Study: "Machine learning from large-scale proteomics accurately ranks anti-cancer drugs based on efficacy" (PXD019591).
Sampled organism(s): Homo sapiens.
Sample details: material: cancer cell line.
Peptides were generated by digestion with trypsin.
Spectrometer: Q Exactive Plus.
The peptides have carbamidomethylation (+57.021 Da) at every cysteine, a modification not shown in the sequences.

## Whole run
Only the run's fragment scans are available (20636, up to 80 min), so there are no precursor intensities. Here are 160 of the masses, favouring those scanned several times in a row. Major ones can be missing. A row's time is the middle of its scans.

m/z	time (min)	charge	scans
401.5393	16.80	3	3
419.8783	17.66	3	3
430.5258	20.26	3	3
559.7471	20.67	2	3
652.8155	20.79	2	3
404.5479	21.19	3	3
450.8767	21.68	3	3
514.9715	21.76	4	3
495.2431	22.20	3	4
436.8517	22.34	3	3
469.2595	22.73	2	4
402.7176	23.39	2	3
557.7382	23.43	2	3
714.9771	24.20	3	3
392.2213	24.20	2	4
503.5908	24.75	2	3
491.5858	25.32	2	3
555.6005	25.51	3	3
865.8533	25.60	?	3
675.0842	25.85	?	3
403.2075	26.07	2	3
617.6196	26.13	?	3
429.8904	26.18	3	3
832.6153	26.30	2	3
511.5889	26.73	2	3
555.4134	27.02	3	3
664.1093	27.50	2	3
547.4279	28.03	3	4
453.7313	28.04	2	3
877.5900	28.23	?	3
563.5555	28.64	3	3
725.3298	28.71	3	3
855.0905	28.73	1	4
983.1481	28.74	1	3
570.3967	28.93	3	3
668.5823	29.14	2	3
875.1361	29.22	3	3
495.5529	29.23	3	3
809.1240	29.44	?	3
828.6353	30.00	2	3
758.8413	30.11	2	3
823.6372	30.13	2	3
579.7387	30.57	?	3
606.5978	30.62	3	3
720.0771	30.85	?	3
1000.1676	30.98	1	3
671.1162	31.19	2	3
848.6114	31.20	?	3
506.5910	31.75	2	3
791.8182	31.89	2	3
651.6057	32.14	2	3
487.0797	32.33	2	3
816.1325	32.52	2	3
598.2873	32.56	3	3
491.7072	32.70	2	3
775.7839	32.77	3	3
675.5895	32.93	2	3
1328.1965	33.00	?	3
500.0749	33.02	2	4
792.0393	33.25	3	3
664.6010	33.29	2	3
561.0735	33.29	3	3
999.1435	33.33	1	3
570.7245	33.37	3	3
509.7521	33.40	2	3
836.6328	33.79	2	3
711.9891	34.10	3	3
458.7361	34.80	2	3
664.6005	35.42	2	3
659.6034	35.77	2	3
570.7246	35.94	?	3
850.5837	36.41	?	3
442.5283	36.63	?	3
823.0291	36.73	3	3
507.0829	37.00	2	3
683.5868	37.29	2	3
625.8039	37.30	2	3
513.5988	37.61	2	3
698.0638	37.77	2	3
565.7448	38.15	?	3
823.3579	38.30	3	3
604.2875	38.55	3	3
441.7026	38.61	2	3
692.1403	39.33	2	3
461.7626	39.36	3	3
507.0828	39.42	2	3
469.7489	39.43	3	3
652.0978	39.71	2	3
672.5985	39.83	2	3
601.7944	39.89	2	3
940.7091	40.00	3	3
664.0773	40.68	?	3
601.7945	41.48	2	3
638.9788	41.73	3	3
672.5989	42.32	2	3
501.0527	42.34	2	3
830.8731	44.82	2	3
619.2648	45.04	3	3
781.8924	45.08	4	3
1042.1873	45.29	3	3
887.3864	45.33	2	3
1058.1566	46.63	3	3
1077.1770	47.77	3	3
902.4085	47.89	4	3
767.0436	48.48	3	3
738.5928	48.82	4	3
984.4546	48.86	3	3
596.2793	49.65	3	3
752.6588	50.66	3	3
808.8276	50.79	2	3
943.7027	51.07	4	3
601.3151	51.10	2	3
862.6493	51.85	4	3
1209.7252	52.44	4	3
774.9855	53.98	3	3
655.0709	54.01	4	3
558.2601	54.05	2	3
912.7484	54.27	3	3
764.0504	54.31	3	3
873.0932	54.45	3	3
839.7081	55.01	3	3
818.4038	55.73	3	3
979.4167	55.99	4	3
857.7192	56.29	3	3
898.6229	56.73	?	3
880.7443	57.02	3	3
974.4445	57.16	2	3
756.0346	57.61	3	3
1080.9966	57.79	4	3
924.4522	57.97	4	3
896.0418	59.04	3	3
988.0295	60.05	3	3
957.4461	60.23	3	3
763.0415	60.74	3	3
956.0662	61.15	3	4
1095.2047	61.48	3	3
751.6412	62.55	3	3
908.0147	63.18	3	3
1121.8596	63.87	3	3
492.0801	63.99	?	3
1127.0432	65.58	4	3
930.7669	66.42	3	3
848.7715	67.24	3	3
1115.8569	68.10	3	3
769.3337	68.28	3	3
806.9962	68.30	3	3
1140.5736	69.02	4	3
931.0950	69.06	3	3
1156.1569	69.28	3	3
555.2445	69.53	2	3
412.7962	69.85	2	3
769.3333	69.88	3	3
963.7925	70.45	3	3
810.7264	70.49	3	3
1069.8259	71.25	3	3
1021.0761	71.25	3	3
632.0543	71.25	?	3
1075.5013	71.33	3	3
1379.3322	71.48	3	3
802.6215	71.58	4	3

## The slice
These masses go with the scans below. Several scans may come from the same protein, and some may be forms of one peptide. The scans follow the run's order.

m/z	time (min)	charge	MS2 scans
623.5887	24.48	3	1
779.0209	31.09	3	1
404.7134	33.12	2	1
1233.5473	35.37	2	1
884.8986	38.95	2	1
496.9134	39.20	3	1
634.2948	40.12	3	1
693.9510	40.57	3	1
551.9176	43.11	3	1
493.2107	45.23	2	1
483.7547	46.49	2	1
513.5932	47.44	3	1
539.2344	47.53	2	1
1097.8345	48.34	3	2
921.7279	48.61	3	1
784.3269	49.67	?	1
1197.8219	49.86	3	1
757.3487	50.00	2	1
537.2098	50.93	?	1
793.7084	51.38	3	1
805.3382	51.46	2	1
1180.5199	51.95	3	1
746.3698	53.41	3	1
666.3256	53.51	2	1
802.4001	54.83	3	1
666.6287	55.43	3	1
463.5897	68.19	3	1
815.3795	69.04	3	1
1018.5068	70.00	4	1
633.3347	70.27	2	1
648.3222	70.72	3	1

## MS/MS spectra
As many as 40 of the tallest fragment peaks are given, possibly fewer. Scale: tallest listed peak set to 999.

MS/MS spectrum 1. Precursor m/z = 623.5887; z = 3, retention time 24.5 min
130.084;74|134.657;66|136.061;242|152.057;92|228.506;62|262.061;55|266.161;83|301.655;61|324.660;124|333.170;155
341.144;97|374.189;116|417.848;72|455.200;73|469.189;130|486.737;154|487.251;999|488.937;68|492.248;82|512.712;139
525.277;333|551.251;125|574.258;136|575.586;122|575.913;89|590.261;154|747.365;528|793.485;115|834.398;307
ID: HKSES[+79.9663]PCESPYPNEK
Estimated probability: 75%
Alternatives: HKS[+79.9663]ESPCESPYPNEK, 15%
Identified fragments (best match):
130.084	y1-NH3
266.161	b2
324.660	b6-H3PO4++
341.144	int PNE
374.189	y6++
469.189	b8-H3PO4++
487.251	y4
512.712	b9-H3PO4++
551.251	b5-H3PO4
747.365	y6
834.398	y7

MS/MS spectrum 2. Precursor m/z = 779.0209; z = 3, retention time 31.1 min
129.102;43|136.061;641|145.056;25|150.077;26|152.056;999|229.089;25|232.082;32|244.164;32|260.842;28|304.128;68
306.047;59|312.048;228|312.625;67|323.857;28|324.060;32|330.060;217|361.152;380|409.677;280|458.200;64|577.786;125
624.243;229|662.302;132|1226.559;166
ID: GPDCPPPPPPPPPNNNNNNNSK
Estimated probability: 60%
Alternatives: something else, 40%
Identified fragments:
129.102	y1-H2O
624.243	b6
662.302	y12++
1226.559	y11

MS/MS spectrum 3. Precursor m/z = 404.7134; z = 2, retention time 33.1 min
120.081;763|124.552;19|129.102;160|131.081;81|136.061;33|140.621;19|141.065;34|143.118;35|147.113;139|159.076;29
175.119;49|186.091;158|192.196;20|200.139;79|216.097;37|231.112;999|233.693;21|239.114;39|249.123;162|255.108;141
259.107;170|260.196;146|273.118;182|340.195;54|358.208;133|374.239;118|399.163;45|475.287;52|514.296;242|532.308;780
ID: EFGTNIK
Estimated probability: 98%
Identified fragments:
120.081	immonium F
129.102	y1-H2O
131.081	int GT-CO
141.065	int GT-H2O
147.113	y1
159.076	int GT
216.097	int TN
249.123	a2
255.108	int GTN-H2O
259.107	b2-H2O
260.196	y2
273.118	int GTN
340.195	y6++
374.239	y3
475.287	y4
514.296	y5-H2O
532.308	y5

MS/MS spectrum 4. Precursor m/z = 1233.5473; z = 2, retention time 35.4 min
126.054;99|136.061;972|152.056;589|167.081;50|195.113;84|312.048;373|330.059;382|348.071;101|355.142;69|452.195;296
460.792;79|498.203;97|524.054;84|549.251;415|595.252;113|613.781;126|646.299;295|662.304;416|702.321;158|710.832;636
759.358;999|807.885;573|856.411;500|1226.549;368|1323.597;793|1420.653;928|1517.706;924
ID: MGPDCPPPPPPPPPNNNNNNNSK
Estimated probability: 90%
Identified fragments:
195.113	int PP
355.142	int CPP
452.195	int CPPP
613.781	y11++
662.304	y12++
702.321	y13-NH3++
710.832	y13++
759.358	y14++
807.885	y15++
856.411	y16++
1226.549	y11
1323.597	y12
1420.653	y13
1517.706	y14

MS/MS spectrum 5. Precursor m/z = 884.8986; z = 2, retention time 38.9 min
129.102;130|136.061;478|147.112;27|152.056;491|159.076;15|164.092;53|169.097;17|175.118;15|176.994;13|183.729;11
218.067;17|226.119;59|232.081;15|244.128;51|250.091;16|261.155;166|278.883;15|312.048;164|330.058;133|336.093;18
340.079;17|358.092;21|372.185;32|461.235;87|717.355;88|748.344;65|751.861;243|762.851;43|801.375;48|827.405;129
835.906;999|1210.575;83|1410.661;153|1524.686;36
ID: PAS[+79.9663]PDRFAVSAEAENK
Estimated probability: 90%
Identified fragments:
129.102	y1-H2O
147.112	y1
159.076	int SA
169.097	b2
244.128	y2-NH3
261.155	y2
336.093	b3
372.185	y3-H2O
461.235	y4
717.355	y13++
748.344	y7
751.861	y14-H3PO4++
762.851	b15-H3PO4++
835.906	precursor-H3PO4++
1210.575	b12-H3PO4
1410.661	b14-H3PO4

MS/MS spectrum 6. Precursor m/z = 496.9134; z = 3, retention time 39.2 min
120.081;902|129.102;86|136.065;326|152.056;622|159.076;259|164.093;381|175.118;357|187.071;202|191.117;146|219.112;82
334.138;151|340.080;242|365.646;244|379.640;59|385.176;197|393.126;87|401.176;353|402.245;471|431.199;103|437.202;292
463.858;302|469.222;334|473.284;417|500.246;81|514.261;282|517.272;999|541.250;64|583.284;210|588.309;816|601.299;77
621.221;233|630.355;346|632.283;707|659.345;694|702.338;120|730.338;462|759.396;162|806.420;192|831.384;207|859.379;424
ID: RDELSEEIN[+0.9840]NLR
Estimated probability: 98%
Identified fragments:
175.118	y1
401.176	b3
402.245	y3
500.246	y4-NH3
514.261	b4
517.272	y4
583.284	b5-H2O
601.299	b5
630.355	y5
702.338	a6
730.338	b6
759.396	y6
831.384	a7
859.379	b7

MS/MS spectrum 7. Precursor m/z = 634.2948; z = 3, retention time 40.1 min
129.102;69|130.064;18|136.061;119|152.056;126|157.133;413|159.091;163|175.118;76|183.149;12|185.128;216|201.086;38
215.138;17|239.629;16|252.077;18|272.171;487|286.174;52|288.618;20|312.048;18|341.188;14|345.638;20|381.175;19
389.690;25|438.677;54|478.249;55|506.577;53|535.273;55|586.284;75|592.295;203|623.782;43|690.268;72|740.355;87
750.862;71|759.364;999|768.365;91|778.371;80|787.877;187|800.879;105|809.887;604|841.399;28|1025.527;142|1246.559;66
ID: ALTPIRDEEWGGHS[+79.9663]PR
Estimated probability: 99%
Identified fragments:
157.133	a2
159.091	immonium W
175.118	y1
185.128	b2
215.138	int LT
239.629	y4-H3PO4++
272.171	y2
286.174	b3
288.618	y4++
341.188	y3-H3PO4
345.638	y6++
389.690	y7-H3PO4++
438.677	y7++
478.249	y4-H3PO4
535.273	y5-H3PO4
592.295	y6-H3PO4
690.268	y6
740.355	int PIRDEE
759.364	y13-H3PO4++
778.371	y7-H3PO4
809.887	y14-H3PO4++
1025.527	b9

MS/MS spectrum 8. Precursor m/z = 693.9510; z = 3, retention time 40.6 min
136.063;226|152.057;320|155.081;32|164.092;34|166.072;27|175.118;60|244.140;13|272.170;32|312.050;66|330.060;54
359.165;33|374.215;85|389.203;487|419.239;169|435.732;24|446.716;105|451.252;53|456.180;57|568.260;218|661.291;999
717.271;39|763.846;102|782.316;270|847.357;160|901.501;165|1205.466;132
ID: S[+79.9663]RDDLYDQDDSRDFPR
Estimated probability: 90%
Identified fragments:
175.118	y1
244.140	int SR
272.170	y2
359.165	int DSR
389.203	y6++
419.239	y3
446.716	y7++
456.180	b4-H3PO4
568.260	y9++
661.291	precursor-H3PO4+++
763.846	y12++
782.316	b13-H3PO4++
847.357	b7-H3PO4
1205.466	b10-H3PO4

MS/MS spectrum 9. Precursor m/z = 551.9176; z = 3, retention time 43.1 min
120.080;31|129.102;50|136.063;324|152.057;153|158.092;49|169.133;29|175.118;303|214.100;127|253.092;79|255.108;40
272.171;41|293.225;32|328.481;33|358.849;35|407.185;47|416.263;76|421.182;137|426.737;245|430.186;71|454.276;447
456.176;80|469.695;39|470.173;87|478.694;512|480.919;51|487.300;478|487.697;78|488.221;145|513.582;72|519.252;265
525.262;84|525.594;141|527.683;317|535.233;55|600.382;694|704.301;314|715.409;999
ID: DRS[+79.9663]FSEHDLAQLR
Estimated probability: 75%
Alternatives: DRSFS[+79.9663]EHDLAQLR, 25%
Identified fragments (best match):
120.080	immonium F
158.092	y1-NH3
175.118	y1
253.092	int HD
255.108	b2-NH3
416.263	y3
421.182	b7-H3PO4++
426.737	y7++
470.173	b7++
478.694	b8-H3PO4++
487.300	y4
488.221	b4-H3PO4
519.252	precursor-H3PO4+++
527.683	b8++
535.233	b9-H3PO4++
600.382	y5
704.301	b6-H3PO4
715.409	y6

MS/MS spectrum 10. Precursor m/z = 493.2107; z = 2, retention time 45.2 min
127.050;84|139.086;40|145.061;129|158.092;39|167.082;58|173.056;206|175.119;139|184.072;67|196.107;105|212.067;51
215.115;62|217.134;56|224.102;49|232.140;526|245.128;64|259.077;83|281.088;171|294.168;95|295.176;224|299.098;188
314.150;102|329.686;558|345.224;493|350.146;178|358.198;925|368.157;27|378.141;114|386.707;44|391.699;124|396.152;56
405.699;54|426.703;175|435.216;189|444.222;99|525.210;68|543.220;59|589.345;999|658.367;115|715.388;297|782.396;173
ID: DGGS[+79.9663]PFLGR
Estimated probability: 99%
Identified fragments:
145.061	a2
158.092	y1-NH3
173.056	b2
175.119	y1
212.067	b3-H2O
215.115	y2-NH3
217.134	int PF-CO
232.140	y2
245.128	int PF
295.176	y5++
299.098	b4-H3PO4
329.686	y6-H3PO4++
345.224	y3
358.198	y7-H3PO4++
386.707	y8-H3PO4++
396.152	b5-H3PO4
444.222	precursor-H3PO4++
525.210	int S[+79.9663]PFL
543.220	b6-H3PO4
589.345	y5
658.367	y6-H3PO4
715.388	y7-H3PO4

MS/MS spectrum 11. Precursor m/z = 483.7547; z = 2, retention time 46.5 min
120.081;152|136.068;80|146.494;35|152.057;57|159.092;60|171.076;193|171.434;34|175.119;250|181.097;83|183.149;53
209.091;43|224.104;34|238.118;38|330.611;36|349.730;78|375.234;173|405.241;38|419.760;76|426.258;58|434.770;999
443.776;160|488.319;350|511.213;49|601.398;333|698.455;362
ID: ST[+79.9663]PLLTVR
Estimated probability: 55%
Alternatives: S[+79.9663]TPLLTVR, 45%
Identified fragments (best match):
171.076	b2-H3PO4
175.119	y1
349.730	y6++
375.234	y3
434.770	precursor-H3PO4++
488.319	y4
601.398	y5
698.455	y6

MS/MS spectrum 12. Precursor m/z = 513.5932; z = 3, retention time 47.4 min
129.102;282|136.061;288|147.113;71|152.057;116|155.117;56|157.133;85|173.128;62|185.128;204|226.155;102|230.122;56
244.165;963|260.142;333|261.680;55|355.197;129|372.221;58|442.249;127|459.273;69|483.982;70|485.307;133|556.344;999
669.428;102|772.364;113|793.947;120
ID: KMS[+79.9663]IQDSLALQPK
Estimated probability: 90%
Alternatives: KMSIQDS[+79.9663]LALQPK, 10%
Identified fragments (best match):
129.102	y1-H2O
147.113	y1
157.133	int LA-CO
185.128	int LA
226.155	y2-H2O
244.165	y2
260.142	b2
355.197	y3-NH3
372.221	y3
442.249	b4-H3PO4
485.307	y4
556.344	y5
669.428	y6
772.364	b7-H3PO4

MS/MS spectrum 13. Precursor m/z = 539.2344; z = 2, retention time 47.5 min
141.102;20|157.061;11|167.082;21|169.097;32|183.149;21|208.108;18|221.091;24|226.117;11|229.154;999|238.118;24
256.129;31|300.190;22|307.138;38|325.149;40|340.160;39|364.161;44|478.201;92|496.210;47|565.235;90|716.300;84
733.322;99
ID: SS[+79.9663]PAGNSPAPL
Estimated probability: 80%
Alternatives: S[+79.9663]SPAGNSPAPL, 10%; SSPAGNS[+79.9663]PAPL, 5%
Identified fragments (best match):
141.102	int PA-CO
157.061	b2-H3PO4
169.097	int PA
226.117	int PAG
229.154	y2
238.118	int SPA-H2O
256.129	int SPA
300.190	y3
325.149	b4-H3PO4
340.160	int PAGN
496.210	b6-H3PO4

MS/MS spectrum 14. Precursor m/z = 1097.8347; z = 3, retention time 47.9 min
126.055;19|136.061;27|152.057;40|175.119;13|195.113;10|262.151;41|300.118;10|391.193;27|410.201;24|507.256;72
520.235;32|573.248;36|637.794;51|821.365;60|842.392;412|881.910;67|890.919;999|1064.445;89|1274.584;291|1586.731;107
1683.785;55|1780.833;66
ID: VSSTESVIQSNT[+79.9663]PTPPPSQPLNETAEEESR
Estimated probability: 30%
Alternatives: VSSTES[+79.9663]VIQSNTPTPPPSQPLNETAEEESR, 15%; VS[+79.9663]STESVIQSNTPTPPPSQPLNETAEEESR, 10%; VSS[+79.9663]TESVIQSNTPTPPPSQPLNETAEEESR, 10%; something else, 35%
Identified fragments (best match):
175.119	y1
195.113	int PP
262.151	y2
391.193	y3
410.201	int PPSQ
507.256	int PPPSQ
520.235	y4
573.248	b6-H2O
637.794	y11++
821.365	y7
842.392	y15++
881.910	y16-H2O++
890.919	y16++
1064.445	y9
1274.584	y11
1586.731	y14
1683.785	y15
1780.833	y16

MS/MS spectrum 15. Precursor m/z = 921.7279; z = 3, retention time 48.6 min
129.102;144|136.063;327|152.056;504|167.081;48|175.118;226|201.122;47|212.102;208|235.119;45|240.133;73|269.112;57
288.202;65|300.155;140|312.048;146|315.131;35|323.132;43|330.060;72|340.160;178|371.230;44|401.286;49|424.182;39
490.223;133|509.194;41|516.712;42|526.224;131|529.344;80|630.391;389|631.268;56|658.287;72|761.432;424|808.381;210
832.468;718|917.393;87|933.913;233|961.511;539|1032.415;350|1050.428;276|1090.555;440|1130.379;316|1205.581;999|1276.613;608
ID: EKDS[+79.9663]PHMQDPNQADEEAMTQIIR
Estimated probability: 99%
Identified fragments:
175.118	y1
212.102	int PN
235.119	int PH
240.133	b2-H2O
288.202	y2
315.131	int QAD
340.160	int PNQ
401.286	y3
526.224	int PNQAD
529.344	y4
630.391	y5
631.268	b11-H3PO4++
761.432	y6
808.381	y14++
832.468	y7
961.511	y8
1050.428	b9-H3PO4
1090.555	y9
1205.581	y10
1276.613	y11

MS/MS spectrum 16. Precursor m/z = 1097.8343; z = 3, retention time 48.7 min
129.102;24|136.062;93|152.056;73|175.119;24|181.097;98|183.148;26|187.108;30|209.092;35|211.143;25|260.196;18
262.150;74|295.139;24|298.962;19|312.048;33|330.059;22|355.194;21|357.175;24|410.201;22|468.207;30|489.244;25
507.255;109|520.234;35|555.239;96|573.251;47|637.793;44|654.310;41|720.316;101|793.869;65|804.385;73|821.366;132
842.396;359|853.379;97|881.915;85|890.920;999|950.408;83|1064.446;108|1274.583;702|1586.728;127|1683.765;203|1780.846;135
ID: VSSTESVIQSNT[+79.9663]PTPPPSQPLNETAEEESR
Estimated probability: 30%
Alternatives: VSSTES[+79.9663]VIQSNTPTPPPSQPLNETAEEESR, 25%; VSS[+79.9663]TESVIQSNTPTPPPSQPLNETAEEESR, 10%; VSSTESVIQS[+79.9663]NTPTPPPSQPLNETAEEESR, 10%; something else, 25%
Identified fragments (best match):
175.119	y1
183.148	int PL-CO
187.108	b2
211.143	int PL
262.150	y2
357.175	b4-H2O
410.201	int PPSQ
507.255	int PPPSQ
520.234	y4
573.251	b6-H2O
637.793	y11++
720.316	y6
793.869	y14++
821.366	y7
842.396	y15++
881.915	y16-H2O++
890.920	y16++
950.408	y8
1064.446	y9
1274.583	y11
1586.728	y14
1683.765	y15
1780.846	y16

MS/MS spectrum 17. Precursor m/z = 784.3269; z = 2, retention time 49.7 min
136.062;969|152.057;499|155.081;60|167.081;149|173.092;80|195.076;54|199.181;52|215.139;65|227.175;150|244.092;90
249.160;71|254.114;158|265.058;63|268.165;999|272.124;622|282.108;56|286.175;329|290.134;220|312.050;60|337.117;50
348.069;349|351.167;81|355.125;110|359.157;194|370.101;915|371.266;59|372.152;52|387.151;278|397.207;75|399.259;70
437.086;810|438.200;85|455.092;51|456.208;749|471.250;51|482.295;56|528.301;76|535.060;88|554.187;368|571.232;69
ID: ATLLEDQQDPSPSS[+79.9663]
Estimated probability: 60%
Alternatives: ATLLEDQQDPS[+79.9663]PSS, 20%; ATLLEDQQDPSPS[+79.9663]S, 20%
Identified fragments (best match):
155.081	b2-H2O
173.092	b2
199.181	int LL-CO
215.139	int TL
227.175	int LL
244.092	int DQ
268.165	b3-H2O
272.124	y3-H3PO4
286.175	b3
359.157	y4-H3PO4
370.101	y3
371.266	a4
372.152	int DQQ
399.259	b4
456.208	y5-H3PO4
528.301	b5
554.187	y5
571.232	y6-H3PO4

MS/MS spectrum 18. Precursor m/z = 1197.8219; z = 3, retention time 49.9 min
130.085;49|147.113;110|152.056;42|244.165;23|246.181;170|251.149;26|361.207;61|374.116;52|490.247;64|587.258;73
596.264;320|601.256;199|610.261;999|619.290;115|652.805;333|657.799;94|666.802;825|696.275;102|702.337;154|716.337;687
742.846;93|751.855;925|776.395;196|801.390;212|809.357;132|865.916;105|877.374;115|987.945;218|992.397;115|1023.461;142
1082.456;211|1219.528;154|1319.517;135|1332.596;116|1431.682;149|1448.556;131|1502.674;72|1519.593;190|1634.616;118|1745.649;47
ID: unknown

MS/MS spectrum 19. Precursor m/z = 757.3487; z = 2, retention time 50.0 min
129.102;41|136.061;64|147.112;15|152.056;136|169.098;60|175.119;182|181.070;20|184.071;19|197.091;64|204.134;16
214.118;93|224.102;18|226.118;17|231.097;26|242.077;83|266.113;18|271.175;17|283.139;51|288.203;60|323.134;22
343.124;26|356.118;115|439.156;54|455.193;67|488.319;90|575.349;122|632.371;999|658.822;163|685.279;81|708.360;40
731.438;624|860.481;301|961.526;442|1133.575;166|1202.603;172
ID: VNS[+79.9663]GDTEVGSSLLR
Estimated probability: 99%
Identified fragments:
175.119	y1
197.091	b2-NH3
214.118	b2
231.097	int TE
271.175	y2-NH3
283.139	b3-H3PO4
288.203	y2
488.319	y4
575.349	y5
632.371	y6
658.822	y13-H3PO4++
685.279	b7-H3PO4
708.360	precursor-H3PO4++
731.438	y7
860.481	y8
961.526	y9
1133.575	y11
1202.603	y12-H3PO4

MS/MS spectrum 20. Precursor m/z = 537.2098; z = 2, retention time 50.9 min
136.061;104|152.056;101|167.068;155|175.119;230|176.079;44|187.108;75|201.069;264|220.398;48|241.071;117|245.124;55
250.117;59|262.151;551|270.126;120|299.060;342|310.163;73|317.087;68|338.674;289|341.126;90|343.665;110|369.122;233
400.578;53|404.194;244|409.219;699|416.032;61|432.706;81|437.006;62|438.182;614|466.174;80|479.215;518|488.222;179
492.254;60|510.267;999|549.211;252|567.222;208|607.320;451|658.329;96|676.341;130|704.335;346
ID: [-17.0265]-QGMS[+79.9663]PTFSR
Estimated probability: 99%
Identified fragments:
175.119	y1
245.124	y2-NH3
262.151	y2
338.674	y6-H3PO4++
369.122	b4-H3PO4
404.194	y7-H3PO4++
409.219	y3
432.706	y8-H3PO4++
466.174	b5-H3PO4
488.222	precursor-H3PO4++
492.254	y4-H2O
510.267	y4
567.222	b6-H3PO4
607.320	y5
676.341	y6-H3PO4

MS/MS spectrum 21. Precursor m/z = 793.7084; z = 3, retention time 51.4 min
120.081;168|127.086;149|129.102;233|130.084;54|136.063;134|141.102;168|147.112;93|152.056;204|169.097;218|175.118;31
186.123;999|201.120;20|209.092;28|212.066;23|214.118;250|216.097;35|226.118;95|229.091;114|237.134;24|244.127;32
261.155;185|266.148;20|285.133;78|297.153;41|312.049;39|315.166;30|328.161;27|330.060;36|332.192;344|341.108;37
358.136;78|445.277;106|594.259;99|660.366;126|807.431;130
ID: NVNNEVHFFENNNFNTIANK
Estimated probability: 90%
Identified fragments:
120.081	immonium F
129.102	y1-H2O
130.084	y1-NH3
147.112	y1
186.123	a2
214.118	b2
216.097	int NT
229.091	int NN
237.134	int VH
244.127	y2-NH3
261.155	y2
285.133	int HF
315.166	y3-NH3
328.161	b3
332.192	y3
358.136	int NNE
445.277	y4
660.366	y6
807.431	y7

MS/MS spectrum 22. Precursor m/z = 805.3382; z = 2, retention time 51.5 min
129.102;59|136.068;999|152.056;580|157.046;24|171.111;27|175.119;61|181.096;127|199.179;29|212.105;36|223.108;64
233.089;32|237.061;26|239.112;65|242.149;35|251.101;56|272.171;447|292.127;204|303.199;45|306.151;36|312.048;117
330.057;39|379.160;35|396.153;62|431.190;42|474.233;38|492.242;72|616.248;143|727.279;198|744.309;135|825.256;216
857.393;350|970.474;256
ID: YSYQLLQCDS[+79.9663]PR
Estimated probability: 95%
Identified fragments:
175.119	y1
223.108	a2
233.089	b2-H2O
251.101	b2
272.171	y2
379.160	int SYQ
396.153	b3-H2O
492.242	int SYQL
616.248	y5-H3PO4
744.309	y6-H3PO4
825.256	y6-NH3
857.393	y7-H3PO4
970.474	y8-H3PO4

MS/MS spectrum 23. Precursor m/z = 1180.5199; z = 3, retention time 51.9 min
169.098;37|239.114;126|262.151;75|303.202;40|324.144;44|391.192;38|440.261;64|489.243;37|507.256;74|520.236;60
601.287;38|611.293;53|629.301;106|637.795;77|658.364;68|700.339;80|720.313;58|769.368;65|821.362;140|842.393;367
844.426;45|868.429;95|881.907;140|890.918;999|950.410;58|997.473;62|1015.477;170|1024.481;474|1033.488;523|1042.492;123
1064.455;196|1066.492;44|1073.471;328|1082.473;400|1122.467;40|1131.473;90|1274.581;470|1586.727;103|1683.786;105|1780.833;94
ID: APVS[+79.9663]STESVIQSNT[+79.9663]PTPPPSQPLNETAEEESR
Estimated probability: 20%
Alternatives: APVSS[+79.9663]TESVIQSNT[+79.9663]PTPPPSQPLNETAEEESR, 15%; APVSSTES[+79.9663]VIQSNT[+79.9663]PTPPPSQPLNETAEEESR, 10%; APVS[+79.9663]STESVIQSNTPT[+79.9663]PPPSQPLNETAEEESR, 5%; something else, 50%
Identified fragments (best match):
169.098	b2
262.151	y2
391.192	y3
507.256	int PPPSQ
520.236	y4
637.795	y11++
720.313	y6
821.362	y7
842.393	y15++
881.907	y16-H2O++
890.918	y16++
950.410	y8
1064.455	y9
1274.581	y11
1586.727	y14
1683.786	y15
1780.833	y16

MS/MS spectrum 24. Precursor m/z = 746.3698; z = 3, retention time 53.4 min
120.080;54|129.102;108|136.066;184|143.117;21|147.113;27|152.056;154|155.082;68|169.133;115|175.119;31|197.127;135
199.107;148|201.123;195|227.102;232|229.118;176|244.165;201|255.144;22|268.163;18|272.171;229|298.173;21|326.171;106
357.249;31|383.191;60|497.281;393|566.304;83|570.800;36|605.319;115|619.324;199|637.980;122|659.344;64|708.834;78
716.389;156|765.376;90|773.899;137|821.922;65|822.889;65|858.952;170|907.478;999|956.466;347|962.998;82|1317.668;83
ID: VPEPGLDLSLSPRPDS[+79.9663]PQPR
Estimated probability: 90%
Alternatives: VPEPGLDLSLS[+79.9663]PRPDSPQPR, 5%
Identified fragments (best match):
155.082	int PG
169.133	a2
175.119	y1
197.127	b2
199.107	int PE-CO
201.123	int LS
227.102	int PE
229.118	int LD
255.144	y2-NH3
268.163	int PGL
272.171	y2
298.173	a3
326.171	b3
383.191	int PGLD
497.281	y4
566.304	y5-H3PO4
637.980	y17+++
708.834	y12++
716.389	y13-H3PO4++
765.376	y13++
773.899	y14-H3PO4++
821.922	b16-H3PO4++
822.889	y14++
858.952	y16-H3PO4++
907.478	y17-H3PO4++
956.466	y17++

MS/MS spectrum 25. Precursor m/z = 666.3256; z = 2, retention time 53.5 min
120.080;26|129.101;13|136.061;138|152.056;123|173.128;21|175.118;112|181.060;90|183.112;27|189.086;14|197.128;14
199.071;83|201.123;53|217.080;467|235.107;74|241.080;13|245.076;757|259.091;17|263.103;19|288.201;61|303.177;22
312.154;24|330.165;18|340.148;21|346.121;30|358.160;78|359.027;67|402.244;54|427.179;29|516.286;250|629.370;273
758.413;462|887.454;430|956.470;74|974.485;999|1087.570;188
ID: DELSEEINNLR
Estimated probability: 99%
Identified fragments:
173.128	int LS-CO
175.118	y1
183.112	int LS-H2O
201.123	int LS
217.080	a2
241.080	int EE-H2O
245.076	b2
259.091	int EE
288.201	y2
330.165	a3
340.148	b3-H2O
346.121	int SEE
358.160	b3
402.244	y3
427.179	b4-H2O
516.286	y4
629.370	y5
758.413	y6
887.454	y7
956.470	y8-H2O
974.485	y8
1087.570	y9

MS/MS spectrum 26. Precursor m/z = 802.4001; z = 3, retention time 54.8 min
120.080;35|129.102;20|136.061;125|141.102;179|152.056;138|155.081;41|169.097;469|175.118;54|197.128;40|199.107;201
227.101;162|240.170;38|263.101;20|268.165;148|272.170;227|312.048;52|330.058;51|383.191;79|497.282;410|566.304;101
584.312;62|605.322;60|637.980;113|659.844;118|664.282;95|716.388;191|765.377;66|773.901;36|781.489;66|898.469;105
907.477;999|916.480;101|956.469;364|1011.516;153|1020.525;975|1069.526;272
Relative to scan 24, the neutral mass is about 168.09 Da heavier. The peaks in common include scan 24's y1, y2, y4, y13++ and y17++.
ID: APVPEPGLDLSLSPRPDS[+79.9663]PQPR
Estimated probability: 75%
Alternatives: APVPEPGLDLSLS[+79.9663]PRPDSPQPR, 10%; something else, 15%
Identified fragments (best match):
141.102	a2
155.081	int PG
169.097	b2
175.118	y1
197.128	int PV
199.107	int PE-CO
227.101	int PE
240.170	a3
268.165	b3
272.170	y2
383.191	int PGLD
497.282	y4
566.304	y5-H3PO4
659.844	y12-H3PO4++
664.282	y5
716.388	y13-H3PO4++
765.377	y13++
773.901	y14-H3PO4++
907.477	y17-H3PO4++
956.469	y17++
1020.525	y19-H3PO4++
1069.526	y19++

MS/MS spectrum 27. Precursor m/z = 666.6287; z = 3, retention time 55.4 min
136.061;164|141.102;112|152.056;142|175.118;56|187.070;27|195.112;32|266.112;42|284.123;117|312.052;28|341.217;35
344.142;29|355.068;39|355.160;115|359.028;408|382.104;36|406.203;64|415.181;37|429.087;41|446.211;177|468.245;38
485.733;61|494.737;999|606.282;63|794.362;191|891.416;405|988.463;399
ID: S[+79.9663]VDALDDLTPPSTAESGSR
Estimated probability: 98%
Identified fragments:
175.118	y1
187.070	int DA
195.112	int PP
284.123	b3-H3PO4
344.142	int LDD
355.160	b4-H3PO4
382.104	b3
406.203	y4
415.181	int DALD
446.211	y9++
468.245	b5-H3PO4
485.733	y10-H2O++
494.737	y10++
606.282	y6
794.362	y8
891.416	y9
988.463	y10

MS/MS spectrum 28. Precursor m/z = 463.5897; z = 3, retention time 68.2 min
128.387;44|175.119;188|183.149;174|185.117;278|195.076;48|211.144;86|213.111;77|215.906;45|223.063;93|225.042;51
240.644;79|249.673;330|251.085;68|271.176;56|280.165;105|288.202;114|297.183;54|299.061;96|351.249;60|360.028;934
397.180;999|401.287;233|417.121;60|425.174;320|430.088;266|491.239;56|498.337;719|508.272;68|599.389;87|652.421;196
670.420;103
ID: LDLS[+79.9663]PLATPIIR
Estimated probability: 98%
Identified fragments:
175.119	y1
249.673	y4++
271.176	y2-NH3
288.202	y2
401.287	y3
498.337	y4
508.272	b5-H3PO4
599.389	y5
652.421	y6-H2O
670.420	y6

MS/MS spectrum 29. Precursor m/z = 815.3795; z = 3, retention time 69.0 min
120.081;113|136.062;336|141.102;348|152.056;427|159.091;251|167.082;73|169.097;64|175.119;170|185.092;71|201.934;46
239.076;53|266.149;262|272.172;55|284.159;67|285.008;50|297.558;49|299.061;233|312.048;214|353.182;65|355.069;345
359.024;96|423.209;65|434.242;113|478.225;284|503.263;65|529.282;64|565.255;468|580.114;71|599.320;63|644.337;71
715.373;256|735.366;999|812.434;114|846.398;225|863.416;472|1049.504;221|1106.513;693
ID: SVPS[+79.9663]VFAAAAAGTQGWQGLSSSER
Estimated probability: 55%
Alternatives: S[+79.9663]VPSVFAAAAAGTQGWQGLSSSER, 25%; something else, 20%
Identified fragments (best match):
120.081	immonium F
159.091	immonium W
169.097	b2-H2O
175.119	y1
266.149	b3-H2O
284.159	b3
353.182	b4-H3PO4
423.209	y8-H2O++
478.225	y4
565.255	y5
599.320	b6-H3PO4
735.366	y7
812.434	b9-H3PO4
846.398	y8-NH3
863.416	y8
1049.504	y9
1106.513	y10

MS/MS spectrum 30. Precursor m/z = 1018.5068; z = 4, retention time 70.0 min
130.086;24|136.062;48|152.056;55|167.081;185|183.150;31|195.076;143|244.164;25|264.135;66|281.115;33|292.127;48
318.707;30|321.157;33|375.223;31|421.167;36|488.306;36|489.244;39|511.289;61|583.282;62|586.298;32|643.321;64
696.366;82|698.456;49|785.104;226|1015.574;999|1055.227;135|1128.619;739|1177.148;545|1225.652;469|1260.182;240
ID: GGTLGGGTLGPPS[+79.9663]PPGAPS[+79.9663]PPEPGGEIELVFRPHPLLVEK
Estimated probability: 45%
Alternatives: GGT[+79.9663]LGGGTLGPPSPPGAPS[+79.9663]PPEPGGEIELVFRPHPLLVEK, 5%; something else, 50%
Identified fragments (best match):
130.086	y1-NH3
375.223	y3
488.306	y4
583.282	b8-H2O
696.366	b9-H2O
785.104	y21+++
1015.574	y18++
1128.619	y20++
1177.148	y21++
1260.182	y23-H3PO4++

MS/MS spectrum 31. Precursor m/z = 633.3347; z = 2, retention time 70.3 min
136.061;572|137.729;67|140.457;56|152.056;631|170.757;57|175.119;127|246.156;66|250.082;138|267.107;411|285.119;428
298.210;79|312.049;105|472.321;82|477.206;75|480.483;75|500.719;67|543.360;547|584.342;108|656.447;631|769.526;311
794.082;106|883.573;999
ID: SS[+79.9663]QNLLALLAR
Estimated probability: 50%
Alternatives: S[+79.9663]SQNLLALLAR, 45%
Identified fragments (best match):
175.119	y1
246.156	y2
285.119	b3-H3PO4
472.321	y4
543.360	y5
584.342	precursor-H3PO4++
656.447	y6
769.526	y7
883.573	y8

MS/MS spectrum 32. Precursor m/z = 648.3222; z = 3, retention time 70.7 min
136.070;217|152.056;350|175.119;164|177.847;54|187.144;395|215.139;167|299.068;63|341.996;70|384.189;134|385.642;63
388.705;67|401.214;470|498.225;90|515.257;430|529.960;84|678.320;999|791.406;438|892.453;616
ID: ITISS[+79.9663]LQDLTLYNPER
Estimated probability: 45%
Alternatives: ITIS[+79.9663]SLQDLTLYNPER, 45%
Identified fragments (best match):
175.119	y1
187.144	a2
215.139	b2
384.189	y3-NH3
401.214	y3
498.225	y4-NH3
515.257	y4
678.320	y5
791.406	y6
892.453	y7

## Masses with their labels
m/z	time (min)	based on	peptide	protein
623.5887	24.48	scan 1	HKSES[+79.9663]PCESPYPNEK (site uncertain)	THOC2
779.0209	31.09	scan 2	GPDCPPPPPPPPPNNNNNNNSK (uncertain)	PEG10 (or a close relative), if the peptide is right
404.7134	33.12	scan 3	EFGTNIK	HSP90B1 (or a close relative)
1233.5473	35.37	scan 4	MGPDCPPPPPPPPPNNNNNNNSK	PEG10
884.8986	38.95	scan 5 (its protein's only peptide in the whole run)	PAS[+79.9663]PDRFAVSAEAENK	KHNYN (rests on one peptide)
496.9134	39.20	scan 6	RDELSEEIN[+0.9840]NLR	PEG10 (or a close relative)
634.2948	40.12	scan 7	ALTPIRDEEWGGHS[+79.9663]PR	LSR
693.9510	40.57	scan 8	S[+79.9663]RDDLYDQDDSRDFPR	LSR
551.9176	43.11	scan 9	DRS[+79.9663]FSEHDLAQLR (site uncertain)	SPIRE2
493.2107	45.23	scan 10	DGGS[+79.9663]PFLGR	SORBS3
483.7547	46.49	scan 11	ST[+79.9663]PLLTVR (site uncertain)	EIF2A
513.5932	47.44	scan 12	KMS[+79.9663]IQDSLALQPK (site uncertain)	PHLDB2
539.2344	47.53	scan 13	SS[+79.9663]PAGNSPAPL (site uncertain)	PEG10 (or a close relative)
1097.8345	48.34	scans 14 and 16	VSSTESVIQSNT[+79.9663]PTPPPSQPLNETAEEESR (only a guess)	EML4, if the peptide is right
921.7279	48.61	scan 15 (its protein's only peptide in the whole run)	EKDS[+79.9663]PHMQDPNQADEEAMTQIIR	NFYA (rests on one peptide)
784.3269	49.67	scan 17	ATLLEDQQDPSPSS[+79.9663] (site uncertain)	EML4
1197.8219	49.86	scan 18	no label	-
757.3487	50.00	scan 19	VNS[+79.9663]GDTEVGSSLLR	MYCBP2
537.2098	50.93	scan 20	[-17.0265]-QGMS[+79.9663]PTFSR	ABLIM3
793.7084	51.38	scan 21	NVNNEVHFFENNNFNTIANK	EIF2A
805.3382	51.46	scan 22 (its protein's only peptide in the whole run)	YSYQLLQCDS[+79.9663]PR	SETD5 (rests on one peptide)
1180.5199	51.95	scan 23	APVS[+79.9663]STESVIQSNT[+79.9663]PTPPPSQPLNETAEEESR (only a guess)	EML4, if the peptide is right
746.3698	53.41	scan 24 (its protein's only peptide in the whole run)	VPEPGLDLSLSPRPDS[+79.9663]PQPR (site uncertain)	PPP1R35 (rests on one peptide)
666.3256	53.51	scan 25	DELSEEINNLR	PEG10 (or a close relative)
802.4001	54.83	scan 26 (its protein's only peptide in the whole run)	APVPEPGLDLSLSPRPDS[+79.9663]PQPR (site uncertain)	PPP1R35 (rests on one peptide)
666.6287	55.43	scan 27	S[+79.9663]VDALDDLTPPSTAESGSR	LSR
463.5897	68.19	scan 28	LDLS[+79.9663]PLATPIIR	ATF2
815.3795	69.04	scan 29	SVPS[+79.9663]VFAAAAAGTQGWQGLSSSER (site uncertain)	AMOTL2
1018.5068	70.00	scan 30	GGTLGGGTLGPPS[+79.9663]PPGAPS[+79.9663]PPEPGGEIELVFRPHPLLVEK (only a guess)	RING1, if the peptide is right
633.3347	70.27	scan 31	SS[+79.9663]QNLLALLAR (site uncertain)	ULK1
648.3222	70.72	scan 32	ITISS[+79.9663]LQDLTLYNPER (site uncertain)	IGF2BP1

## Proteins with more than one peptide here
- Scans 4, 6, 13 and 25: 4 peptides of Isoform 3 of Retrotransposon-derived protein PEG10 (PEG10, Q86TG7-3). These scans cover residues 1-23, 40-51 and 349-359 of its 359 residues. 3 of the peptides could also come from a close relative. Scan 2 may belong here too.
- Scans 7, 8 and 27: 3 peptides of Lipolysis-stimulated lipoprotein receptor (LSR, Q86X29). These scans cover residues 451-466, 493-511 and 530-545 of its 649 residues.
- Scans 11 and 21: 2 peptides of Eukaryotic translation initiation factor 2A (EIF2A, Q9BY44). These scans cover residues 4-11 and 145-164 of its 585 residues.
- Scans 24 and 26: 2 peptides of Protein phosphatase 1 regulatory subunit 35 (PPP1R35, Q8TAP8). These scans cover residues 35-56 of its 253 residues.